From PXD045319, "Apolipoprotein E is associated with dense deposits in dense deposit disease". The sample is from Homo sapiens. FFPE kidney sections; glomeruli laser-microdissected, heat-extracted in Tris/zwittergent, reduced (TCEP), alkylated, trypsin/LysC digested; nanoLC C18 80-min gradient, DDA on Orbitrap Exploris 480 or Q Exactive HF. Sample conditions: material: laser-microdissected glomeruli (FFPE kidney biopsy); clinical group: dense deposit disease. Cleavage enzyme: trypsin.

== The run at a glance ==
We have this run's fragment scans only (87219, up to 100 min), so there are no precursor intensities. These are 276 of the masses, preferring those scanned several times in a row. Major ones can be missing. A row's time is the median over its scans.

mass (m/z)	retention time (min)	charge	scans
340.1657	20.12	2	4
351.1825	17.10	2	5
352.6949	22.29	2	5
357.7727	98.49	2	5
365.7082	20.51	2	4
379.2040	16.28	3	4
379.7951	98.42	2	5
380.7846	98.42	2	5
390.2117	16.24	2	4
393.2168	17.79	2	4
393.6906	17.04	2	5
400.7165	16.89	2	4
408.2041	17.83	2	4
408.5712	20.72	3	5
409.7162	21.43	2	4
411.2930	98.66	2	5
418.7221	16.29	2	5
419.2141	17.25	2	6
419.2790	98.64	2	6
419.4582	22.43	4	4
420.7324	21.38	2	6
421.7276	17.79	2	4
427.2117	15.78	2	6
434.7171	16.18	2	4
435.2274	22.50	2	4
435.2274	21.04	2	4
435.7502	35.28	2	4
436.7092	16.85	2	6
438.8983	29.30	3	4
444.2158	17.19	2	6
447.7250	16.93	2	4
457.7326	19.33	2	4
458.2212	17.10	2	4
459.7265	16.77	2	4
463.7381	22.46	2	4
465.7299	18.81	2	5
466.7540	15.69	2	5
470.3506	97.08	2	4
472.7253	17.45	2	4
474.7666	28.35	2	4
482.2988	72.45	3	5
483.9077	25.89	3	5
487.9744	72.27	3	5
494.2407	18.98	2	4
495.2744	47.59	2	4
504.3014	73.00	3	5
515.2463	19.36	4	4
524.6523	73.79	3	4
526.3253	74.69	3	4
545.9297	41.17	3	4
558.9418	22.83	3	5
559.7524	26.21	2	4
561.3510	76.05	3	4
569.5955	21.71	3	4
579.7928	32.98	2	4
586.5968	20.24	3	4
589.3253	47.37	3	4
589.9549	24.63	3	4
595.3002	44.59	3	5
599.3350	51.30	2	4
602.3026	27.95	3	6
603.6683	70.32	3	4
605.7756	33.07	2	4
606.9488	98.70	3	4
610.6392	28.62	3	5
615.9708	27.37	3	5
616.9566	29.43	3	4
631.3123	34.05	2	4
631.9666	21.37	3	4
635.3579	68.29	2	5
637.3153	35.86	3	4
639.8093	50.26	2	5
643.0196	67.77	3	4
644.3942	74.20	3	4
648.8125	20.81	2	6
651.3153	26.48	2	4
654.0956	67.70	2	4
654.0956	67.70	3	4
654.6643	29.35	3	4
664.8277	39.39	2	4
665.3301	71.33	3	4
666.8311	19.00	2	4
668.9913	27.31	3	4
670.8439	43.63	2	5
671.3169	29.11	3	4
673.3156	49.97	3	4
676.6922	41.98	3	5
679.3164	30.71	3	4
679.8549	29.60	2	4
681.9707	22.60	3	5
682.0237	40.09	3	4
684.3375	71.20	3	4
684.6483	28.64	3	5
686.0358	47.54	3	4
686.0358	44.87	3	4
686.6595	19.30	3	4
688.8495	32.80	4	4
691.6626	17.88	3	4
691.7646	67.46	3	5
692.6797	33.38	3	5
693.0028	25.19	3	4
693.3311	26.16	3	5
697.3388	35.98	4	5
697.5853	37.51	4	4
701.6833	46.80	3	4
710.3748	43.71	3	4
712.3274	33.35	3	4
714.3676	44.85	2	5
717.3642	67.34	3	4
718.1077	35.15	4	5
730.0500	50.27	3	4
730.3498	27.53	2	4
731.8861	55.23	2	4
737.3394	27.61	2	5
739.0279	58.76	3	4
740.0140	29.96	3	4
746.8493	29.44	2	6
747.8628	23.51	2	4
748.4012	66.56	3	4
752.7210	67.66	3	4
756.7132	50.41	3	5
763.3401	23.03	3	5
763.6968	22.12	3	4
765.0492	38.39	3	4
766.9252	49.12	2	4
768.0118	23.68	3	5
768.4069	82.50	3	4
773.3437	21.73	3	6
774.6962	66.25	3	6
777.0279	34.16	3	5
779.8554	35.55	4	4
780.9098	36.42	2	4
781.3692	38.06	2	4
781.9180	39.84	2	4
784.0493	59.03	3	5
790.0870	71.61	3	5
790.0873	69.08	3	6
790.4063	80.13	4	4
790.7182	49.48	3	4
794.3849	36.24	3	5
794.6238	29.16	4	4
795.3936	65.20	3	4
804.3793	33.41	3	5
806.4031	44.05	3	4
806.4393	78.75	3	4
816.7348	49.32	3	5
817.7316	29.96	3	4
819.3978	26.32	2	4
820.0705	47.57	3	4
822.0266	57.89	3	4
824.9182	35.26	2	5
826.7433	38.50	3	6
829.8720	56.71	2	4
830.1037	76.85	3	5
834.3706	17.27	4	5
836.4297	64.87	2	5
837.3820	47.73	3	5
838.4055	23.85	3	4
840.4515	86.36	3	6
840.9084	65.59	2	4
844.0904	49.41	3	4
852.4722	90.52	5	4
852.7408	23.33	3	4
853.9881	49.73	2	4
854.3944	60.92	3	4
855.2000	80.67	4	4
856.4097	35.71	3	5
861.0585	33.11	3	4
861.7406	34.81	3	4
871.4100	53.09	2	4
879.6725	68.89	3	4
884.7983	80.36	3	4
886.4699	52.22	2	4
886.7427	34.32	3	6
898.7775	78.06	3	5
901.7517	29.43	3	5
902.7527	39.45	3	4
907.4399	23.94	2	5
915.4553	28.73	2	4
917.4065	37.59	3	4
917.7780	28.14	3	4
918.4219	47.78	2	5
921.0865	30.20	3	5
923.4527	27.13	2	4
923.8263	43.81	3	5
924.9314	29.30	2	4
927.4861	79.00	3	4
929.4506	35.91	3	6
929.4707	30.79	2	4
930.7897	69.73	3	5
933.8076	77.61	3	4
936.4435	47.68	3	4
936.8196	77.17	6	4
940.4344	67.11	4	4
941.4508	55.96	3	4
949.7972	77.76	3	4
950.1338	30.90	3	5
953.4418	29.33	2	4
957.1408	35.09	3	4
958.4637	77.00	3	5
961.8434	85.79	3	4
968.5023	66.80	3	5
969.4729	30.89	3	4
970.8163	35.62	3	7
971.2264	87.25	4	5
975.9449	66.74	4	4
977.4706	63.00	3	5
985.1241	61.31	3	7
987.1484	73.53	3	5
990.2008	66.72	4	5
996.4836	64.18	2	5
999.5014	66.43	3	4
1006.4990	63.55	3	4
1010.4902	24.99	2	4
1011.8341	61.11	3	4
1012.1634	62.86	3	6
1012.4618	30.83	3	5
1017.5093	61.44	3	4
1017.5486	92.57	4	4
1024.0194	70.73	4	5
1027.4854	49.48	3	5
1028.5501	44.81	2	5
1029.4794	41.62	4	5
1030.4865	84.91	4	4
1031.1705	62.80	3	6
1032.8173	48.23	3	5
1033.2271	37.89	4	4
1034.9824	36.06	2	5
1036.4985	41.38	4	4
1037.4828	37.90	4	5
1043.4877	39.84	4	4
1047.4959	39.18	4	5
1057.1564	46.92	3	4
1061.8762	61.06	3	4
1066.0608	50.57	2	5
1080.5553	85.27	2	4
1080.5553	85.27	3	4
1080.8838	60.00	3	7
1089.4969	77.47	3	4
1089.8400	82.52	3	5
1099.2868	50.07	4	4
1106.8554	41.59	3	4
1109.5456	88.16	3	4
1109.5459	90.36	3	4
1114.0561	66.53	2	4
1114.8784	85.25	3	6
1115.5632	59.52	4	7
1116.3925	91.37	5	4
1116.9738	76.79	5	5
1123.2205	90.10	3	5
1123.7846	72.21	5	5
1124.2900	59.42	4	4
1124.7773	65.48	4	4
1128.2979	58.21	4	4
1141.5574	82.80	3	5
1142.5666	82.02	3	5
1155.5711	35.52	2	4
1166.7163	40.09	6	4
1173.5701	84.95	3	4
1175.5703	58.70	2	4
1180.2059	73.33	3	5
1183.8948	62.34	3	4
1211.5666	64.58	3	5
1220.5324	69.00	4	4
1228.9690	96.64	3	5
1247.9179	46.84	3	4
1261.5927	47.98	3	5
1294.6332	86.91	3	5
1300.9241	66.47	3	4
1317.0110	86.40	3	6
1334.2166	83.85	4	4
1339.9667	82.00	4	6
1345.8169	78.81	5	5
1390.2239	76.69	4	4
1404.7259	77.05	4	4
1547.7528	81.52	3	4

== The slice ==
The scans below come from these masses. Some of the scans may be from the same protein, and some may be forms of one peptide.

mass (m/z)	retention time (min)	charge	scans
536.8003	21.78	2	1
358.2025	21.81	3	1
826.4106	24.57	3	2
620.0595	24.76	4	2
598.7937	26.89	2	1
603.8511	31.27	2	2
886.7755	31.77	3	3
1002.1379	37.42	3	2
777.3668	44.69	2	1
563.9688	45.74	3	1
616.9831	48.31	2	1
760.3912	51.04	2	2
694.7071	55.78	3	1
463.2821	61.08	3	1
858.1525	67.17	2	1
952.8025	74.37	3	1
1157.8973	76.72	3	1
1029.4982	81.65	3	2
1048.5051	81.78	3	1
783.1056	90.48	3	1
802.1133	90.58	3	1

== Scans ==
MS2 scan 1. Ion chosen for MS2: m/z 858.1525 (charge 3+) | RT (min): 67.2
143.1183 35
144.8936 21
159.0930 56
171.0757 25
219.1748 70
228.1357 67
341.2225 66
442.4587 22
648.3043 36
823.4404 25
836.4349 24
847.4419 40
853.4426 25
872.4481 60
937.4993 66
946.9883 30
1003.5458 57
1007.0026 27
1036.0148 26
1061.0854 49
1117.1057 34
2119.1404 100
Marked peaks: b2 at 228.1357, b3 at 341.2225, y18++ at 946.9883, y19++ at 1003.5458, y20 at 2119.1404
Leading candidate: LNIIIIAEGAIDRN[+0.9840]GKPISSSYVK
Match probability: 0.45
Also possible: n/a
Protein: ATP-dependent 6-phosphofructokinase, liver type (PFKL, P17858), if the peptide is right

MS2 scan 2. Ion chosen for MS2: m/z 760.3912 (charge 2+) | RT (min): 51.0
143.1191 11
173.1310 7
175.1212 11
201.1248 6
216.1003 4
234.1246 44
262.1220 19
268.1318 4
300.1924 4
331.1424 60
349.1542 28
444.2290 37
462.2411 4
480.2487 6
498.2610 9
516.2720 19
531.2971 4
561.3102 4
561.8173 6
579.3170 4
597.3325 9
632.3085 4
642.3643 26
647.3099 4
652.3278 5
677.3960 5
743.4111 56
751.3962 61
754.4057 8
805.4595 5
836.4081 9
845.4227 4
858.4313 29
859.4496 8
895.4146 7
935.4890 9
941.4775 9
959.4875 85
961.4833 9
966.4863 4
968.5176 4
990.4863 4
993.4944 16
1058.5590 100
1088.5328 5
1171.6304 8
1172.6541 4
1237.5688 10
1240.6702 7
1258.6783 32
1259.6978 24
Marked peaks: int(SI-CO) at 173.1310, y1 at 175.1212, int(SI) at 201.1248, a2 at 234.1246, b2 at 262.1220, int(SIV) at 300.1924, b3-H2O at 331.1424, b3 at 349.1542, b4-H2O at 444.2290, b4 at 462.2411, y8++ at 480.2487, b5 at 561.3102, y5 at 642.3643, y6 at 743.4111, p-H2O++ at 751.3962, y8-H2O at 941.4775, y8 at 959.4875, y9 at 1058.5590, y11-H2O at 1240.6702, y11 at 1258.6783
Leading candidate: [+57.0215]-GFSIVTDTPELQR
Match probability: 0.65
Also possible: n/a
Protein: Isoform 2 of Nebulette (NEBL, O76041-2), if the peptide is right

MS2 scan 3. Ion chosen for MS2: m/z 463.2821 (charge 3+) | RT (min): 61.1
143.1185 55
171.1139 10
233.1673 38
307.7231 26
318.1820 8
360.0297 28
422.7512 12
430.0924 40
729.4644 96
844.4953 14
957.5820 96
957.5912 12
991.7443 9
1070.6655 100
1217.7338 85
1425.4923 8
Marked peaks: a2 at 143.1185, b2 at 171.1139, b3 at 318.1820, y7++ at 422.7512, y6 at 729.4644, y7 at 844.4953, y8 at 957.5820, y9 at 1070.6655, y10 at 1217.7338
Leading candidate: GLFIIDD[+14.0157]K[+14.0157]GILR
Match probability: 0.55
Also possible: GLFIIDDK[+14.0157]GILR[+14.0157] (prob. 0.30)
Protein: Peroxiredoxin-1 (PRDX1, Q06830) (or a close relative)

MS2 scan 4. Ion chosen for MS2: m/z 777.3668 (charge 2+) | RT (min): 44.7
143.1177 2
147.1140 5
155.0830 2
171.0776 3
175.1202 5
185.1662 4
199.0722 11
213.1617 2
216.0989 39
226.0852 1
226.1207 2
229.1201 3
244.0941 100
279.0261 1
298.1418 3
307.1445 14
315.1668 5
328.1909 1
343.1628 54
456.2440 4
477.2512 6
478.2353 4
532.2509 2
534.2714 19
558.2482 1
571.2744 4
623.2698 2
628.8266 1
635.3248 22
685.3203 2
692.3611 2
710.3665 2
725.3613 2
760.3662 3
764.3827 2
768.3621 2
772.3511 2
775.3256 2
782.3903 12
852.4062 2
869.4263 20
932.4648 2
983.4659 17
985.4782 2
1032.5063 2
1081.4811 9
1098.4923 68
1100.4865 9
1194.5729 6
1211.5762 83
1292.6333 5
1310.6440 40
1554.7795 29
Marked peaks: y1 at 147.1140, int(VL-CO) at 185.1662, int(VL) at 213.1617, a2 at 216.0989, b2-H2O at 226.0852, int(EV) at 229.1201, b2 at 244.0941, y2 at 307.1445, a3 at 315.1668, int(VLD) at 328.1909, b3 at 343.1628, b4 at 456.2440, y4 at 477.2512, y5 at 534.2714, b5 at 571.2744, y6 at 635.3248, b6 at 685.3203, y7-H2O at 764.3827, p-H2O++ at 768.3621, b7 at 772.3511, y7 at 782.3903, y8 at 869.4263, y9 at 983.4659, y10 at 1098.4923, y11 at 1211.5762, y12-H2O at 1292.6333, y12 at 1310.6440
Leading candidate: [+57.0215]-GEVLDNSFTGGIC[+57.0215]K
Match probability: 0.70
Also possible: n/a
Protein: Complement component C6 (C6, P13671), if the peptide is right

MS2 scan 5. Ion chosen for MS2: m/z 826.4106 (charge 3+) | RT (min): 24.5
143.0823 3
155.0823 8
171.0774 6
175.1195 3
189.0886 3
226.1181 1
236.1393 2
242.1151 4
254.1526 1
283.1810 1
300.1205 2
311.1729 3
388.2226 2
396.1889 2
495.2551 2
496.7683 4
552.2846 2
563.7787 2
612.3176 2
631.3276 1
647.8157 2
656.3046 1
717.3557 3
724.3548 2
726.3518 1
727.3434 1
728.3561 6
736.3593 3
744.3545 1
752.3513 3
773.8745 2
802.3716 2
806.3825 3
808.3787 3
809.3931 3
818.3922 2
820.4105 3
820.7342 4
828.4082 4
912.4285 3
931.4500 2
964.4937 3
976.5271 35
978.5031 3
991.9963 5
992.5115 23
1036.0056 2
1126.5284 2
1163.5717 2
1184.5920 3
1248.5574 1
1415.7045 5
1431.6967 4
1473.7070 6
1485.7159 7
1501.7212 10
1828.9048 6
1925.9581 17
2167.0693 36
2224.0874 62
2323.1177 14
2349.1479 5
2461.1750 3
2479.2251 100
Marked peaks: int(P[+15.9949]G-CO) at 143.0823, b2 at 155.0823, int(P[+15.9949]G) at 171.0774, y1 at 175.1195, int(TS) at 189.0886, b3-H2O at 236.1393, int(GPS) at 242.1151, b3 at 254.1526, b4 at 311.1729, b6 at 495.2551, y10++ at 496.7683, b7 at 552.2846, y6 at 612.3176, b8-H2O at 631.3276, y16++ at 773.8745, p-H2O+++ at 820.4105, p-NH3+++ at 820.7342, b19++ at 828.4082, y21++ at 991.9963, y10 at 992.5115, y15 at 1431.6967, b17 at 1485.7159, y19 at 1828.9048, y20 at 1925.9581, y23 at 2167.0693, y24 at 2224.0874, y25 at 2323.1177
Leading candidate: GPVGPSGPPGKDGTSGHP[+15.9949]GPIGP[+15.9949]P[+15.9949]GPR
Match probability: 0.15
Also possible: GPVGPSGPPGKDGTSGHP[+15.9949]GPIGPP[+15.9949]GP[+15.9949]R (prob. 0.15)
Protein: Collagen alpha-1(III) chain (COL3A1, P02461), if the peptide is right

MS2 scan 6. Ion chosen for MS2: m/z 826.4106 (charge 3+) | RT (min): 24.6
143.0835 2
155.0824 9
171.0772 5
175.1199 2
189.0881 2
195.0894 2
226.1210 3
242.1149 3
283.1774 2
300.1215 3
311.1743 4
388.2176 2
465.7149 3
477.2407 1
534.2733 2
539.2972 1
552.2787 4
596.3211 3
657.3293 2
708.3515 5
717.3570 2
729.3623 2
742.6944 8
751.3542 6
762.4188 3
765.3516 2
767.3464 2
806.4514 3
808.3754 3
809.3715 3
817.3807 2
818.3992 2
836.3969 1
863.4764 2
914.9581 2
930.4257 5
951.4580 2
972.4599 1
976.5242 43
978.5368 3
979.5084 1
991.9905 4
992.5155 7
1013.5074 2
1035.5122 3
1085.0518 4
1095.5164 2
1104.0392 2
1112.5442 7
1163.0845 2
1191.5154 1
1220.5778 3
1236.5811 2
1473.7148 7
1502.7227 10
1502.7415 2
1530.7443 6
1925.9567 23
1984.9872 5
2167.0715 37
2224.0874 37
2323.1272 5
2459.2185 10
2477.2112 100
Marked peaks: int(P[+15.9949]G-CO) at 143.0835, b2 at 155.0824, int(P[+15.9949]G) at 171.0772, y1 at 175.1199, int(TS) at 189.0881, int(GH) at 195.0894, int(GPS) at 242.1149, a4 at 283.1774, b4 at 311.1743, b6-H2O at 477.2407, b7-H2O at 534.2733, y5 at 539.2972, b7 at 552.2787, y6 at 596.3211, y15++ at 708.3515, b17++ at 751.3542, y8 at 806.4514, b19++ at 836.3969, y9 at 863.4764, y19++ at 914.9581, y10 at 976.5242, y21++ at 991.9905, y22++ at 1035.5122, y24-NH3++ at 1104.0392, y24++ at 1112.5442, b14 at 1220.5778, y16 at 1530.7443, y20 at 1925.9567, y23 at 2167.0715, y24 at 2224.0874, y25 at 2323.1272
Leading candidate: GPVGPSGPP[+15.9949]GKDGTSGHP[+15.9949]GPIGPP[+15.9949]GPR
Match probability: 0.65
Also possible: n/a
Protein: Collagen alpha-1(III) chain (COL3A1, P02461), if the peptide is right

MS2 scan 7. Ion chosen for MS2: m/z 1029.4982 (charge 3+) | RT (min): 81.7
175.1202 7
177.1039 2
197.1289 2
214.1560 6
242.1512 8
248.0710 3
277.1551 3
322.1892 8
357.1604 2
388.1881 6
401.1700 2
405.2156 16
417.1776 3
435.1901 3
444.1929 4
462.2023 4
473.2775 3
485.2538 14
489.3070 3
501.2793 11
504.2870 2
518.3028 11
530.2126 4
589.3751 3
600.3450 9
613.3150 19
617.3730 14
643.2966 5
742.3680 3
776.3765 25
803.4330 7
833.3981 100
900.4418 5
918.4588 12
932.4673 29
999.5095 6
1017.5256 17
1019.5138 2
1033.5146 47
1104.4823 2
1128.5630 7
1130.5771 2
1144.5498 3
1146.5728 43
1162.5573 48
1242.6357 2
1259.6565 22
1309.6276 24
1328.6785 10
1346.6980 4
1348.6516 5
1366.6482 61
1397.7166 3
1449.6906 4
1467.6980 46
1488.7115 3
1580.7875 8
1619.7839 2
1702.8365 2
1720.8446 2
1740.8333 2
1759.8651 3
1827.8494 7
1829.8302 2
Marked peaks: y1 at 175.1202, a2 at 214.1560, b2 at 242.1512, int(SC[+57.0215]) at 248.0710, int(LY) at 277.1551, y2 at 322.1892, b3-NH3 at 388.1881, int(VGED) at 401.1700, b3 at 405.2156, int(TGFE) at 435.1901, int(SC[+57.0215]LT) at 462.2023, y3 at 485.2538, int(LYLV) at 489.3070, b4 at 518.3028, a5 at 589.3751, b5-NH3 at 600.3450, y4 at 613.3150, b5 at 617.3730, y5 at 776.3765, b7 at 803.4330, y6 at 833.3981, b8 at 918.4588, y7 at 932.4673, b9 at 1017.5256, y8 at 1033.5146, b10-H2O at 1128.5630, y9-H2O at 1144.5498, b10 at 1146.5728, y9 at 1162.5573, b11-NH3 at 1242.6357, b11 at 1259.6565, y10 at 1309.6276, b12-H2O at 1328.6785, b12 at 1346.6980, y11 at 1366.6482, y12-H2O at 1449.6906, y12 at 1467.6980, b13-H2O at 1488.7115, y13 at 1580.7875, b15-H2O at 1702.8365, b15 at 1720.8446, b16-H2O at 1759.8651, y15 at 1827.8494
Leading candidate: QLYLVGEDVEISC[+57.0215]LTGFETVGYQYFR
Match probability: 0.99
Also possible: n/a
Protein: Complement component C6 (C6, P13671)

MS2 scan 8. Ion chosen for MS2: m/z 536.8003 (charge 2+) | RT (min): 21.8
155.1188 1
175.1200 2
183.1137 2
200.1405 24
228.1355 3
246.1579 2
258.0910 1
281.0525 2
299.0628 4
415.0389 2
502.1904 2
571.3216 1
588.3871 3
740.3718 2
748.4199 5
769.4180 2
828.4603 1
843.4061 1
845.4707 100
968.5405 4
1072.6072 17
Marked peaks: y1 at 175.1200, a2 at 200.1405, b2 at 228.1355, int(PC[+57.0215]) at 258.0910, y5 at 588.3871, y6 at 748.4199, y7 at 845.4707
Leading candidate: NIPC[+57.0215]AVTK[+14.0157]R
Match probability: 0.85
Also possible: n/a
Protein: Complement component C6 (C6, P13671)

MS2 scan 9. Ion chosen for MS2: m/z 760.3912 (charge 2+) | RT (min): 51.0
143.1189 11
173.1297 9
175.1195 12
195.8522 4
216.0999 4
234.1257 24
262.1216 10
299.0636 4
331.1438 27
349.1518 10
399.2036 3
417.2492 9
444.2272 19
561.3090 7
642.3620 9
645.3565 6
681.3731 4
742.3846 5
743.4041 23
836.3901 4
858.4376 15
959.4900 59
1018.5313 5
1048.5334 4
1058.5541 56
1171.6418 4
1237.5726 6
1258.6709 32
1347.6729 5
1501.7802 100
Marked peaks: y1 at 175.1195, a2 at 234.1257, b2 at 262.1216, b3-H2O at 331.1438, b3 at 349.1518, b4-H2O at 444.2272, b5 at 561.3090, y5 at 642.3620, y6 at 743.4041, y7 at 858.4376, y8 at 959.4900, y9 at 1058.5541, y10 at 1171.6418, y11 at 1258.6709
Leading candidate: [+57.0215]-GFSIVTDTPELQR
Match probability: 0.65
Also possible: n/a
Protein: Isoform 2 of Nebulette (NEBL, O76041-2), if the peptide is right

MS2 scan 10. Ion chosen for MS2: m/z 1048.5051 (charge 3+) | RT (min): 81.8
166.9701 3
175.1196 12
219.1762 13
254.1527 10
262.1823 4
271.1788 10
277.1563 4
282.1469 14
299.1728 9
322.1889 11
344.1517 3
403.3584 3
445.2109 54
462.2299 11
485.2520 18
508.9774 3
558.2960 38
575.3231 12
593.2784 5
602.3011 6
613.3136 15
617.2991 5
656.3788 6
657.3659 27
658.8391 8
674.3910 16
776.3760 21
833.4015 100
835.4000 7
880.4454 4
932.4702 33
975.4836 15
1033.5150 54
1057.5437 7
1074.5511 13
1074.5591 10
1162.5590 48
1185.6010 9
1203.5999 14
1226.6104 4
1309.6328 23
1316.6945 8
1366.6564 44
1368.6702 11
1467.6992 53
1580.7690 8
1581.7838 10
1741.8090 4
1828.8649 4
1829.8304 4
Marked peaks: none
Leading candidate: no reliable match

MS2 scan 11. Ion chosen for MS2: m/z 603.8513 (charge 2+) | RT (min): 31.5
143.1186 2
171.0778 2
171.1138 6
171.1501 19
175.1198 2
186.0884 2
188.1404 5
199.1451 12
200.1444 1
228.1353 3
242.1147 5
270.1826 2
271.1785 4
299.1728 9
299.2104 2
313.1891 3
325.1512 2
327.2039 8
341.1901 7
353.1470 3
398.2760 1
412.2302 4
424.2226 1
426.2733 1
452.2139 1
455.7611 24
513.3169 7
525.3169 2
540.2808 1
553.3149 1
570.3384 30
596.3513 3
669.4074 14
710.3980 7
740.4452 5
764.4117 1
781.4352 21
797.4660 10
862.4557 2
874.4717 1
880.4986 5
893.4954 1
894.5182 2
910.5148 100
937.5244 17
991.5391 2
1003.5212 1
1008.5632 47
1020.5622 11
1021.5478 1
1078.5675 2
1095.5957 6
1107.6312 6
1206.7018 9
Marked peaks: a2 at 171.1501, y1 at 175.1198, b2 at 199.1451, int(GGI) at 228.1353, y2-NH3 at 271.1785, b4 at 313.1891, int(VGGI) at 327.2039, a5 at 398.2760, b5 at 426.2733, b7 at 669.4074, y6-NH3 at 764.4117, y6 at 781.4352, y7 at 894.5182, y9-NH3 at 991.5391, y9 at 1008.5632, y10 at 1107.6312, p at 1206.7018
Leading candidate: VVGGIRSSYIR
Match probability: 0.70
Also possible: n/a

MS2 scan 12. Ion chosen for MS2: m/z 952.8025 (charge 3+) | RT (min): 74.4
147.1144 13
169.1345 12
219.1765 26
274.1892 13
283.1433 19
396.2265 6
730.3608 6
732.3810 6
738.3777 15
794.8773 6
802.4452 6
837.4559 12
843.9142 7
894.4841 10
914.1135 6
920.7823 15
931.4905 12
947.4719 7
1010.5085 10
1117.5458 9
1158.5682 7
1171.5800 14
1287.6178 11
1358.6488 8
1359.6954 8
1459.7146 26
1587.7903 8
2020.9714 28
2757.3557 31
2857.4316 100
Marked peaks: none
Leading candidate: no peptide assigned

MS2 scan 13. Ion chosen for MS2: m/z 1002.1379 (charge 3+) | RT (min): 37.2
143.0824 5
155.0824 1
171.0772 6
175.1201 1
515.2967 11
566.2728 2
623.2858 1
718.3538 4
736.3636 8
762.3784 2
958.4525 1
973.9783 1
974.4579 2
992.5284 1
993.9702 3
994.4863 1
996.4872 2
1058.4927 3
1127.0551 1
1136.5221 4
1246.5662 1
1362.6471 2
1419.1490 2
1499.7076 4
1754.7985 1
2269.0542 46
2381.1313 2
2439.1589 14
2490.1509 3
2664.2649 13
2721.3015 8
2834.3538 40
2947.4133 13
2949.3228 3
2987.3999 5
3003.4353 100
Marked peaks: a2 at 143.0824, int(GP) at 155.0824, b2 at 171.0772, y1 at 175.1201, y5 at 515.2967, b7 at 623.2858, b8-H2O at 718.3538, b8 at 736.3636, b21++ at 973.9783, b22-NH3++ at 993.9702, y11 at 1058.4927, y15 at 1499.7076, y24 at 2269.0542, y26 at 2439.1589, b27 at 2490.1509, y28 at 2664.2649, y29 at 2721.3015, y30 at 2834.3538, y31 at 2947.4133
Leading candidate: GP[+15.9949]P[+15.9949]GPQGLP[+15.9949]GLAGTAGEP[+15.9949]GRDGNP[+15.9949]GSDGLP[+15.9949]GR
Match probability: 0.35
Also possible: n/a
Protein: Collagen alpha-1(III) chain (COL3A1, P02461), if the peptide is right

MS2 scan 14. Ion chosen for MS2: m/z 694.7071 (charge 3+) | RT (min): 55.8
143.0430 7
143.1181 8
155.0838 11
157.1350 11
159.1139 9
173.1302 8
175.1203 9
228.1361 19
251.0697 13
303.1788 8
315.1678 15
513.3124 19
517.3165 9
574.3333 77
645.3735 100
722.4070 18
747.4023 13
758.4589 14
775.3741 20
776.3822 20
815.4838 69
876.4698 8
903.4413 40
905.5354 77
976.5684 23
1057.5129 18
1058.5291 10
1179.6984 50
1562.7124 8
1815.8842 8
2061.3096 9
Marked peaks: int(PG) at 155.0838, y1 at 175.1203, y3 at 303.1788, y11++ at 513.3124, y5 at 517.3165, y6 at 574.3333, y7 at 645.3735, y8 at 758.4589, b9 at 775.3741, y9 at 815.4838, b11 at 903.4413, b13 at 1057.5129, y13 at 1179.6984
Leading candidate: [+26.0157]-GSPGAQGPPGAPGPLGIAGITGAR
Match probability: 0.25
Also possible: n/a
Protein: Collagen alpha-1(III) chain (COL3A1, P02461), if the peptide is right

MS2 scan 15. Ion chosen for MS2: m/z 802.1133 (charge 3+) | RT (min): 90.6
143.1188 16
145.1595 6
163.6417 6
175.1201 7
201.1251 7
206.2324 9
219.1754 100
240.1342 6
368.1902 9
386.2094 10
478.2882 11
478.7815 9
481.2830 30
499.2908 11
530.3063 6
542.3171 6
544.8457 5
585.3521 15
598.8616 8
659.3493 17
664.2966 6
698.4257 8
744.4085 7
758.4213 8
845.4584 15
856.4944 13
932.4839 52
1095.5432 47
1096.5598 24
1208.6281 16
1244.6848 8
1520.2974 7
Marked peaks: a1 at 143.1188, y1 at 175.1201, b3-H2O at 368.1902, b3 at 386.2094, b4-H2O at 481.2830, b4 at 499.2908, y4 at 530.3063, y5 at 659.3493, int(PLFVQL) at 698.4257, y6 at 758.4213, y7 at 845.4584, b7 at 856.4944, y8 at 932.4839, y9 at 1095.5432, y10 at 1208.6281
Leading candidate: [+57.0215]-LNTIPLFVQLLYSSVENIQR
Match probability: 0.65
Also possible: n/a
Protein: Junction plakoglobin (JUP, P14923), if the peptide is right

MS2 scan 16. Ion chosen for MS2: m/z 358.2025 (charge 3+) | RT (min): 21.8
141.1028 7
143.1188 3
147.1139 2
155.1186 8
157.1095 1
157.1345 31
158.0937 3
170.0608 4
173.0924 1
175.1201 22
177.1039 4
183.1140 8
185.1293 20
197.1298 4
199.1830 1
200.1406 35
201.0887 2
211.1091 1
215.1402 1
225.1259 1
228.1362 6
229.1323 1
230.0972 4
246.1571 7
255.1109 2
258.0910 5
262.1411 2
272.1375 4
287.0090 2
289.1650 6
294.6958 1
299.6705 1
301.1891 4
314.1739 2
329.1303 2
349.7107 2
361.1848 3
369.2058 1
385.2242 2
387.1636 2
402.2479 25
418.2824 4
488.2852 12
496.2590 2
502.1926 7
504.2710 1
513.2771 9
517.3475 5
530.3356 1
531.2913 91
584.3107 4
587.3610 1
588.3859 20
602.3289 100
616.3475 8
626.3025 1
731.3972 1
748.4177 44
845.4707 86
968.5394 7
The same neutral mass as scan 8, in a different charge state and at about the same time. Shared peaks include scan 8's b2, y1, y5, y6 and y7.
Marked peaks: y1-H2O at 157.1095, y1-NH3 at 158.0937, y1 at 175.1201, a2 at 200.1406, b2-NH3 at 211.1091, b2 at 228.1362, y5++ at 294.6958, int(PC[+57.0215]A) at 329.1303, y3 at 418.2824, y4 at 517.3475, y5 at 588.3859, y6-NH3 at 731.3972, y6 at 748.4177, y7 at 845.4707
Leading candidate: NIPC[+57.0215]AVTK[+14.0157]R
Match probability: 0.90
Also possible: n/a
Protein: Complement component C6 (C6, P13671)

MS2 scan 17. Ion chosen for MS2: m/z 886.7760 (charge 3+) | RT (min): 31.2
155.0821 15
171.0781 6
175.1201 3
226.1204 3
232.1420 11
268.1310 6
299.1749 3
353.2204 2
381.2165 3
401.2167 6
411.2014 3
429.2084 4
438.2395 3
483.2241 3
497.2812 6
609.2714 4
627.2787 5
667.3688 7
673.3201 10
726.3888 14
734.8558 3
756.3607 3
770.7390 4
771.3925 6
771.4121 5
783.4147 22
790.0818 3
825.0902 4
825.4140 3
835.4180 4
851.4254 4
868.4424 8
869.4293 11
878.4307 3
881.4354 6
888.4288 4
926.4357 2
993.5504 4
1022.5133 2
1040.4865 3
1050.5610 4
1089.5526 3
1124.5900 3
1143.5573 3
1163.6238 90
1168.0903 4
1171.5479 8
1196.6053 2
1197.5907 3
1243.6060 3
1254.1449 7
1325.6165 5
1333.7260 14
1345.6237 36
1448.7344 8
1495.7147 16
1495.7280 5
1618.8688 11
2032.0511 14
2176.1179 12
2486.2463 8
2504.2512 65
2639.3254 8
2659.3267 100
Marked peaks: none
Leading candidate: none found

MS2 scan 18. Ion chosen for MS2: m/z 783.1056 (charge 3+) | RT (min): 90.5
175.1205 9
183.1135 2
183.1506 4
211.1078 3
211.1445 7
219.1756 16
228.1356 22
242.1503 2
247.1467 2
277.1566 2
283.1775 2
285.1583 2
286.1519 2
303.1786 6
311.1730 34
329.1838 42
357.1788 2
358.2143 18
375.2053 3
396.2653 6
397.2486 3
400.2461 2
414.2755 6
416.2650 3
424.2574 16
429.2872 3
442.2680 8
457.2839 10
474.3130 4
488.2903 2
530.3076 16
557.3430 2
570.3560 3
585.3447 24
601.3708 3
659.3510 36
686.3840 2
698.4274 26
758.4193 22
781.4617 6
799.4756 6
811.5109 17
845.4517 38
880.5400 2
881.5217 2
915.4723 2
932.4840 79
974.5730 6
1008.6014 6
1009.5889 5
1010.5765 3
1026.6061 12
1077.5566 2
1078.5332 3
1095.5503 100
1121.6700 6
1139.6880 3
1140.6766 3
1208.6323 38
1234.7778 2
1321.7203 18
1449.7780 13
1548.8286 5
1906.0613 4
Marked peaks: y1 at 175.1205, int(IP-CO) at 183.1506, b2-NH3 at 211.1078, int(IP) at 211.1445, b2 at 228.1356, int(QL) at 242.1503, int(FV) at 247.1467, int(LY) at 277.1566, y2-NH3 at 286.1519, y2 at 303.1786, b3-H2O at 311.1730, b3 at 329.1838, int(ENI) at 357.1788, int(PLF) at 358.2143, int(FVQ) at 375.2053, a4 at 414.2755, y3 at 416.2650, b4-H2O at 424.2574, b4 at 442.2680, int(PLFV) at 457.2839, int(LFVQ) at 488.2903, y4 at 530.3076, int(PLFVQ) at 585.3447, y5 at 659.3510, int(PLFVQL) at 698.4274, y6 at 758.4193, b7-H2O at 781.4617, b7 at 799.4756, y7 at 845.4517, b8-H2O at 880.5400, b8-NH3 at 881.5217, y8 at 932.4840, b9-H2O at 1008.6014, b9 at 1026.6061, y9 at 1095.5503, b10-H2O at 1121.6700, b10 at 1139.6880, y10 at 1208.6323, y11 at 1321.7203, y12 at 1449.7780, y16 at 1906.0613
Leading candidate: LNTIPLFVQLLYSSVENIQR
Match probability: 0.99
Also possible: n/a
Protein: Junction plakoglobin (JUP, P14923)

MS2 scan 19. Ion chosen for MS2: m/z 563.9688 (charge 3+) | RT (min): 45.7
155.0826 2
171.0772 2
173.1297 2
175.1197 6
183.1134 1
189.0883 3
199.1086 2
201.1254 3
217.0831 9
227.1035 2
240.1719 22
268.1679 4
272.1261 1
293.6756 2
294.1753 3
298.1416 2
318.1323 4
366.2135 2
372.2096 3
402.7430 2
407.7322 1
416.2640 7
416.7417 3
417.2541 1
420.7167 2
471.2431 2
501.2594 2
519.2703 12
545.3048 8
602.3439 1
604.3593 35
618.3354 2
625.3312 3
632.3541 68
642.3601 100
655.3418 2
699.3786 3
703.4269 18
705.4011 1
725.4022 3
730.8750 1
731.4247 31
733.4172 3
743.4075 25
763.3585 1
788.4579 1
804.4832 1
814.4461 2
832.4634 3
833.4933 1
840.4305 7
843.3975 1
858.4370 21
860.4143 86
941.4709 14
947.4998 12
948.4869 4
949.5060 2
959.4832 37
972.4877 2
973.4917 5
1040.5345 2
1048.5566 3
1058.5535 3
Marked peaks: int(SI-CO) at 173.1297, y1 at 175.1197, int(SI-H2O) at 183.1134, int(TD-CO) at 189.0883, int(TP) at 199.1086, int(SI) at 201.1254, int(TD) at 217.0831, int(PE) at 227.1035, int(TDT) at 318.1323, b7++ at 366.2135, y6++ at 372.2096, b8-H2O++ at 407.7322, y3 at 416.2640, b8++ at 416.7417, y7-H2O++ at 420.7167, y8-H2O++ at 471.2431, b5-H2O at 501.2594, b5 at 519.2703, y4 at 545.3048, a6 at 604.3593, y5-NH3 at 625.3312, b6 at 632.3541, y5 at 642.3601, a7 at 703.4269, y6-H2O at 725.4022, b7 at 731.4247, y6 at 743.4075, y7-H2O at 840.4305, y7 at 858.4370, y8-H2O at 941.4709, b9 at 947.4998, y8 at 959.4832, y9-H2O at 1040.5345, b10 at 1048.5566, y9 at 1058.5535
Leading candidate: GR[+14.0157]GFSIVTDTPELQR
Match probability: 0.85
Also possible: n/a
Protein: Isoform 2 of Nebulette (NEBL, O76041-2)

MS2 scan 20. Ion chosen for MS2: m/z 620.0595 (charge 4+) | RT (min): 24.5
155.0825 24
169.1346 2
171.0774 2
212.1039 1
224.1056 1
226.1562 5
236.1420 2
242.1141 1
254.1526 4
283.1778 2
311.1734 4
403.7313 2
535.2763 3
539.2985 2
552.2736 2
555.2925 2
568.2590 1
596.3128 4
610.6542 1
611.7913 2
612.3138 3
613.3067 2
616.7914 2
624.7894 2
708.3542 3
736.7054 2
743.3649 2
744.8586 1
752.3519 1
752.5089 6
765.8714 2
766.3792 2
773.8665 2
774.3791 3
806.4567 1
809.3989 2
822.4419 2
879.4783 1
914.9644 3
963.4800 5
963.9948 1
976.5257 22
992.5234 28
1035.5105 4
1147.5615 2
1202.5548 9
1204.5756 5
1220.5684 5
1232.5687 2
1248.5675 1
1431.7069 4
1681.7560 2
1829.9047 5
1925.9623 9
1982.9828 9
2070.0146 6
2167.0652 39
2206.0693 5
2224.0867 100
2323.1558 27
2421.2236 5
Marked peaks: b2 at 155.0825, int(P[+15.9949]G) at 171.0774, int(GPS-H2O) at 224.1056, a3 at 226.1562, b3-H2O at 236.1420, int(GPS) at 242.1141, b3 at 254.1526, a4 at 283.1778, b4 at 311.1734, y8++ at 403.7313, y5 at 539.2985, b7 at 552.2736, y6 at 596.3128, y15++ at 708.3542, y16++ at 765.8714, y16++ isotope at 766.3792, y8 at 806.4567, y19++ at 914.9644, y20++ at 963.4800, y10 at 976.5257, y22++ at 1035.5105, y20 at 1925.9623, y21 at 1982.9828, y22 at 2070.0146, y23 at 2167.0652, b25 at 2206.0693, y24 at 2224.0867, y25 at 2323.1558
Leading candidate: GPVGPSGPP[+15.9949]GKDGTSGHP[+15.9949]GPIGPP[+15.9949]GPR
Match probability: 0.45
Also possible: GPVGPSGPPGKDGTSGHP[+15.9949]GPIGPP[+15.9949]GP[+15.9949]R (prob. 0.05); GPVGPSGPPGKDGTSGHP[+15.9949]GPIGP[+15.9949]P[+15.9949]GPR (prob. 0.05)
Protein: Collagen alpha-1(III) chain (COL3A1, P02461), if the peptide is right

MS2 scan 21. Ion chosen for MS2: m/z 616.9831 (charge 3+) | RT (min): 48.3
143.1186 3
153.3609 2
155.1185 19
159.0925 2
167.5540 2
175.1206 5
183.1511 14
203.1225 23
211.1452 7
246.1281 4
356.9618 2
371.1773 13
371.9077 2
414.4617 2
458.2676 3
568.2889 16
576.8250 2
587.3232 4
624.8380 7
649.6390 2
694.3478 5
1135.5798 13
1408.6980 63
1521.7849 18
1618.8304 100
Marked peaks: y1 at 175.1206, int(PI-CO) at 183.1511, a2 at 203.1225, int(PI) at 211.1452, int(PIC[+57.0215]) at 371.1773, y10++ at 568.2889, y11++ at 624.8380, y6 at 694.3478, y10 at 1135.5798, y12 at 1408.6980, y13 at 1521.7849, y14 at 1618.8304
Leading candidate: VMPIC[+57.0215]LPSK[+14.0157]DYAEVGR
Match probability: 0.35
Also possible: VMPIC[+57.0215]LPSKD[+14.0157]YAEVGR (prob. 0.05)
Protein: Haptoglobin (HP, P00738), if the peptide is right

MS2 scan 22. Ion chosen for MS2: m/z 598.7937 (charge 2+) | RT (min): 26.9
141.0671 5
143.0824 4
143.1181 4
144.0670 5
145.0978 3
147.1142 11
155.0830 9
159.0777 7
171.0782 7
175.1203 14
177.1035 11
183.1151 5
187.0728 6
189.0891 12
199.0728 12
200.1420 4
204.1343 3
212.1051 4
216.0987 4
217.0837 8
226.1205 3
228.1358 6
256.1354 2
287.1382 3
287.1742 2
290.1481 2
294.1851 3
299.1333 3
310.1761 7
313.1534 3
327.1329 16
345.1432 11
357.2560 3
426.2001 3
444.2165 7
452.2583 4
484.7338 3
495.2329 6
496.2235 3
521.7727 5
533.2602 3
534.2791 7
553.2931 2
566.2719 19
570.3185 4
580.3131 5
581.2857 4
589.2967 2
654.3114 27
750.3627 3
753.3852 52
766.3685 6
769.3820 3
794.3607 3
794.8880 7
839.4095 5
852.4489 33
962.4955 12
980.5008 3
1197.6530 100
Marked peaks: int(AA) at 143.0824, y1 at 147.1142, int(DA-CO) at 159.0777, int(DA) at 187.0728, a2 at 189.0891, b2-H2O at 199.0728, int(QV-CO) at 200.1420, b2 at 217.0837, int(QV) at 228.1358, y2 at 310.1761, b3-H2O at 327.1329, b3 at 345.1432, b4-H2O at 426.2001, b4 at 444.2165, y4 at 452.2583, y6 at 654.3114, y7 at 753.3852, y8 at 852.4489, y9-H2O at 962.4955, y9 at 980.5008
Leading candidate: N[+0.9840]TQVVSDAAYK
Match probability: 0.98
Also possible: n/a
Protein: Isoform 2 of Nebulette (NEBL, O76041-2) (or a close relative)

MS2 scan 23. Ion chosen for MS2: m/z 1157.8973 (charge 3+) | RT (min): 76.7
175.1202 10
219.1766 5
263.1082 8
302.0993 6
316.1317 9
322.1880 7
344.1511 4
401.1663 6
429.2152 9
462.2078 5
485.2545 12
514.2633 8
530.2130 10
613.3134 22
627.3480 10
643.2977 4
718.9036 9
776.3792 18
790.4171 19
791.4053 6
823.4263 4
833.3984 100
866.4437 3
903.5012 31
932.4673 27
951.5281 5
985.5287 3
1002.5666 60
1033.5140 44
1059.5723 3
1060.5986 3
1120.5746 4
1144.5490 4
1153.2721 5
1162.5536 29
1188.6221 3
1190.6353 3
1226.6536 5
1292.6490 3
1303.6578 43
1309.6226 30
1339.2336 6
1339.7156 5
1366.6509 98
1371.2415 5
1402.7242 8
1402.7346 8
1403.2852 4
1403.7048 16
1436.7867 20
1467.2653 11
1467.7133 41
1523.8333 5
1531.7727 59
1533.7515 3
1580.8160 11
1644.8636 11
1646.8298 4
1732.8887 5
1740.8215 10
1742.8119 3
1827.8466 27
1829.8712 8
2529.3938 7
Compared with scan 7, the neutral mass is about 385.20 Da heavier. Shared peaks include that scan's y6, y7, y8, y9, y10, y11, y12 and y15. Moved by the same mass: scan 7's b2 to 627.3480 (b5 here), b3 to 790.4171 (b6 here), b4 to 903.5012 (b7 here), b5 to 1002.5666 (b8 here), b7 to 1188.6221 (b10 here).
Marked peaks: y1 at 175.1202, int(GED) at 302.0993, y2 at 322.1880, int(VGED) at 401.1663, int(SC[+57.0215]LT) at 462.2078, y3 at 485.2545, b4 at 514.2633, y4 at 613.3134, b5 at 627.3480, y5 at 776.3792, b6 at 790.4171, y6 at 833.3984, b15++ at 866.4437, b7 at 903.5012, y7 at 932.4673, b8-NH3 at 985.5287, b8 at 1002.5666, y8 at 1033.5140, b9 at 1059.5723, y9-H2O at 1144.5490, y9 at 1162.5536, b10 at 1188.6221, b11 at 1303.6578, y10 at 1309.6226, y11 at 1366.6509, b12 at 1402.7242, y12 at 1467.7133, b13 at 1531.7727, b14 at 1644.8636, y14 at 1740.8215, y15 at 1827.8466
Leading candidate: NEK[+14.0157]QLYLVGEDVEISC[+57.0215]LTGFETVGYQYFR
Match probability: 0.75
Also possible: NE[+14.0157]KQLYLVGEDVEISC[+57.0215]LTGFETVGYQYFR (prob. 0.15)
Protein: Complement component C6 (C6, P13671)

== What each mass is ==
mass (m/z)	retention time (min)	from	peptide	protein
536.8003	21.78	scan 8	NIPC[+57.0215]AVTK[+14.0157]R	C6
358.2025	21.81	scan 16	NIPC[+57.0215]AVTK[+14.0157]R	C6
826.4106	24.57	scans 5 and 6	GPVGPSGPP[+15.9949]GKDGTSGHP[+15.9949]GPIGPP[+15.9949]GPR (uncertain)	COL3A1, if the peptide is right
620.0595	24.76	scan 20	GPVGPSGPP[+15.9949]GKDGTSGHP[+15.9949]GPIGPP[+15.9949]GPR (only a guess)	COL3A1, if the peptide is right
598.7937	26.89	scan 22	N[+0.9840]TQVVSDAAYK	NEBL (or a close relative)
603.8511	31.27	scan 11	VVGGIRSSYIR (uncertain)	-
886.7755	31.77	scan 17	unassigned	-
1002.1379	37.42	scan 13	GP[+15.9949]P[+15.9949]GPQGLP[+15.9949]GLAGTAGEP[+15.9949]GRDGNP[+15.9949]GSDGLP[+15.9949]GR (only a guess)	COL3A1, if the peptide is right
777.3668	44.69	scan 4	[+57.0215]-GEVLDNSFTGGIC[+57.0215]K (uncertain)	C6, if the peptide is right
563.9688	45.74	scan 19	GR[+14.0157]GFSIVTDTPELQR	NEBL
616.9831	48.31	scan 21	VMPIC[+57.0215]LPSK[+14.0157]DYAEVGR (only a guess)	HP, if the peptide is right
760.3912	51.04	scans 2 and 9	[+57.0215]-GFSIVTDTPELQR (uncertain)	NEBL, if the peptide is right
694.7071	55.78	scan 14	[+26.0157]-GSPGAQGPPGAPGPLGIAGITGAR (only a guess)	COL3A1, if the peptide is right
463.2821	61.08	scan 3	GLFIIDD[+14.0157]K[+14.0157]GILR (site uncertain)	PRDX1 (or a close relative)
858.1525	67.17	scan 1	LNIIIIAEGAIDRN[+0.9840]GKPISSSYVK (only a guess)	PFKL, if the peptide is right
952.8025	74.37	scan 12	unassigned	-
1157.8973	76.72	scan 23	NEK[+14.0157]QLYLVGEDVEISC[+57.0215]LTGFETVGYQYFR (site uncertain)	C6
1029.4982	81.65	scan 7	QLYLVGEDVEISC[+57.0215]LTGFETVGYQYFR	C6
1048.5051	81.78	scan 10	unassigned	-
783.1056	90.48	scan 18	LNTIPLFVQLLYSSVENIQR	JUP
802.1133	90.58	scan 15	[+57.0215]-LNTIPLFVQLLYSSVENIQR (uncertain)	JUP, if the peptide is right

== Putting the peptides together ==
- Scans 7, 8, 16 and 23: 3 peptides of Complement component C6 (C6, P13671). These scans cover residues 496-504 and 657-685 of its 934 residues. Scan 4 may belong here too.
- Scans 19 and 22: 2 peptides of Isoform 2 of Nebulette (NEBL, O76041-2). These scans cover residues 95-109 and 149-159 of its 270 residues. 1 of the peptides could also come from a close relative. Scans 2 and 9 may belong here too.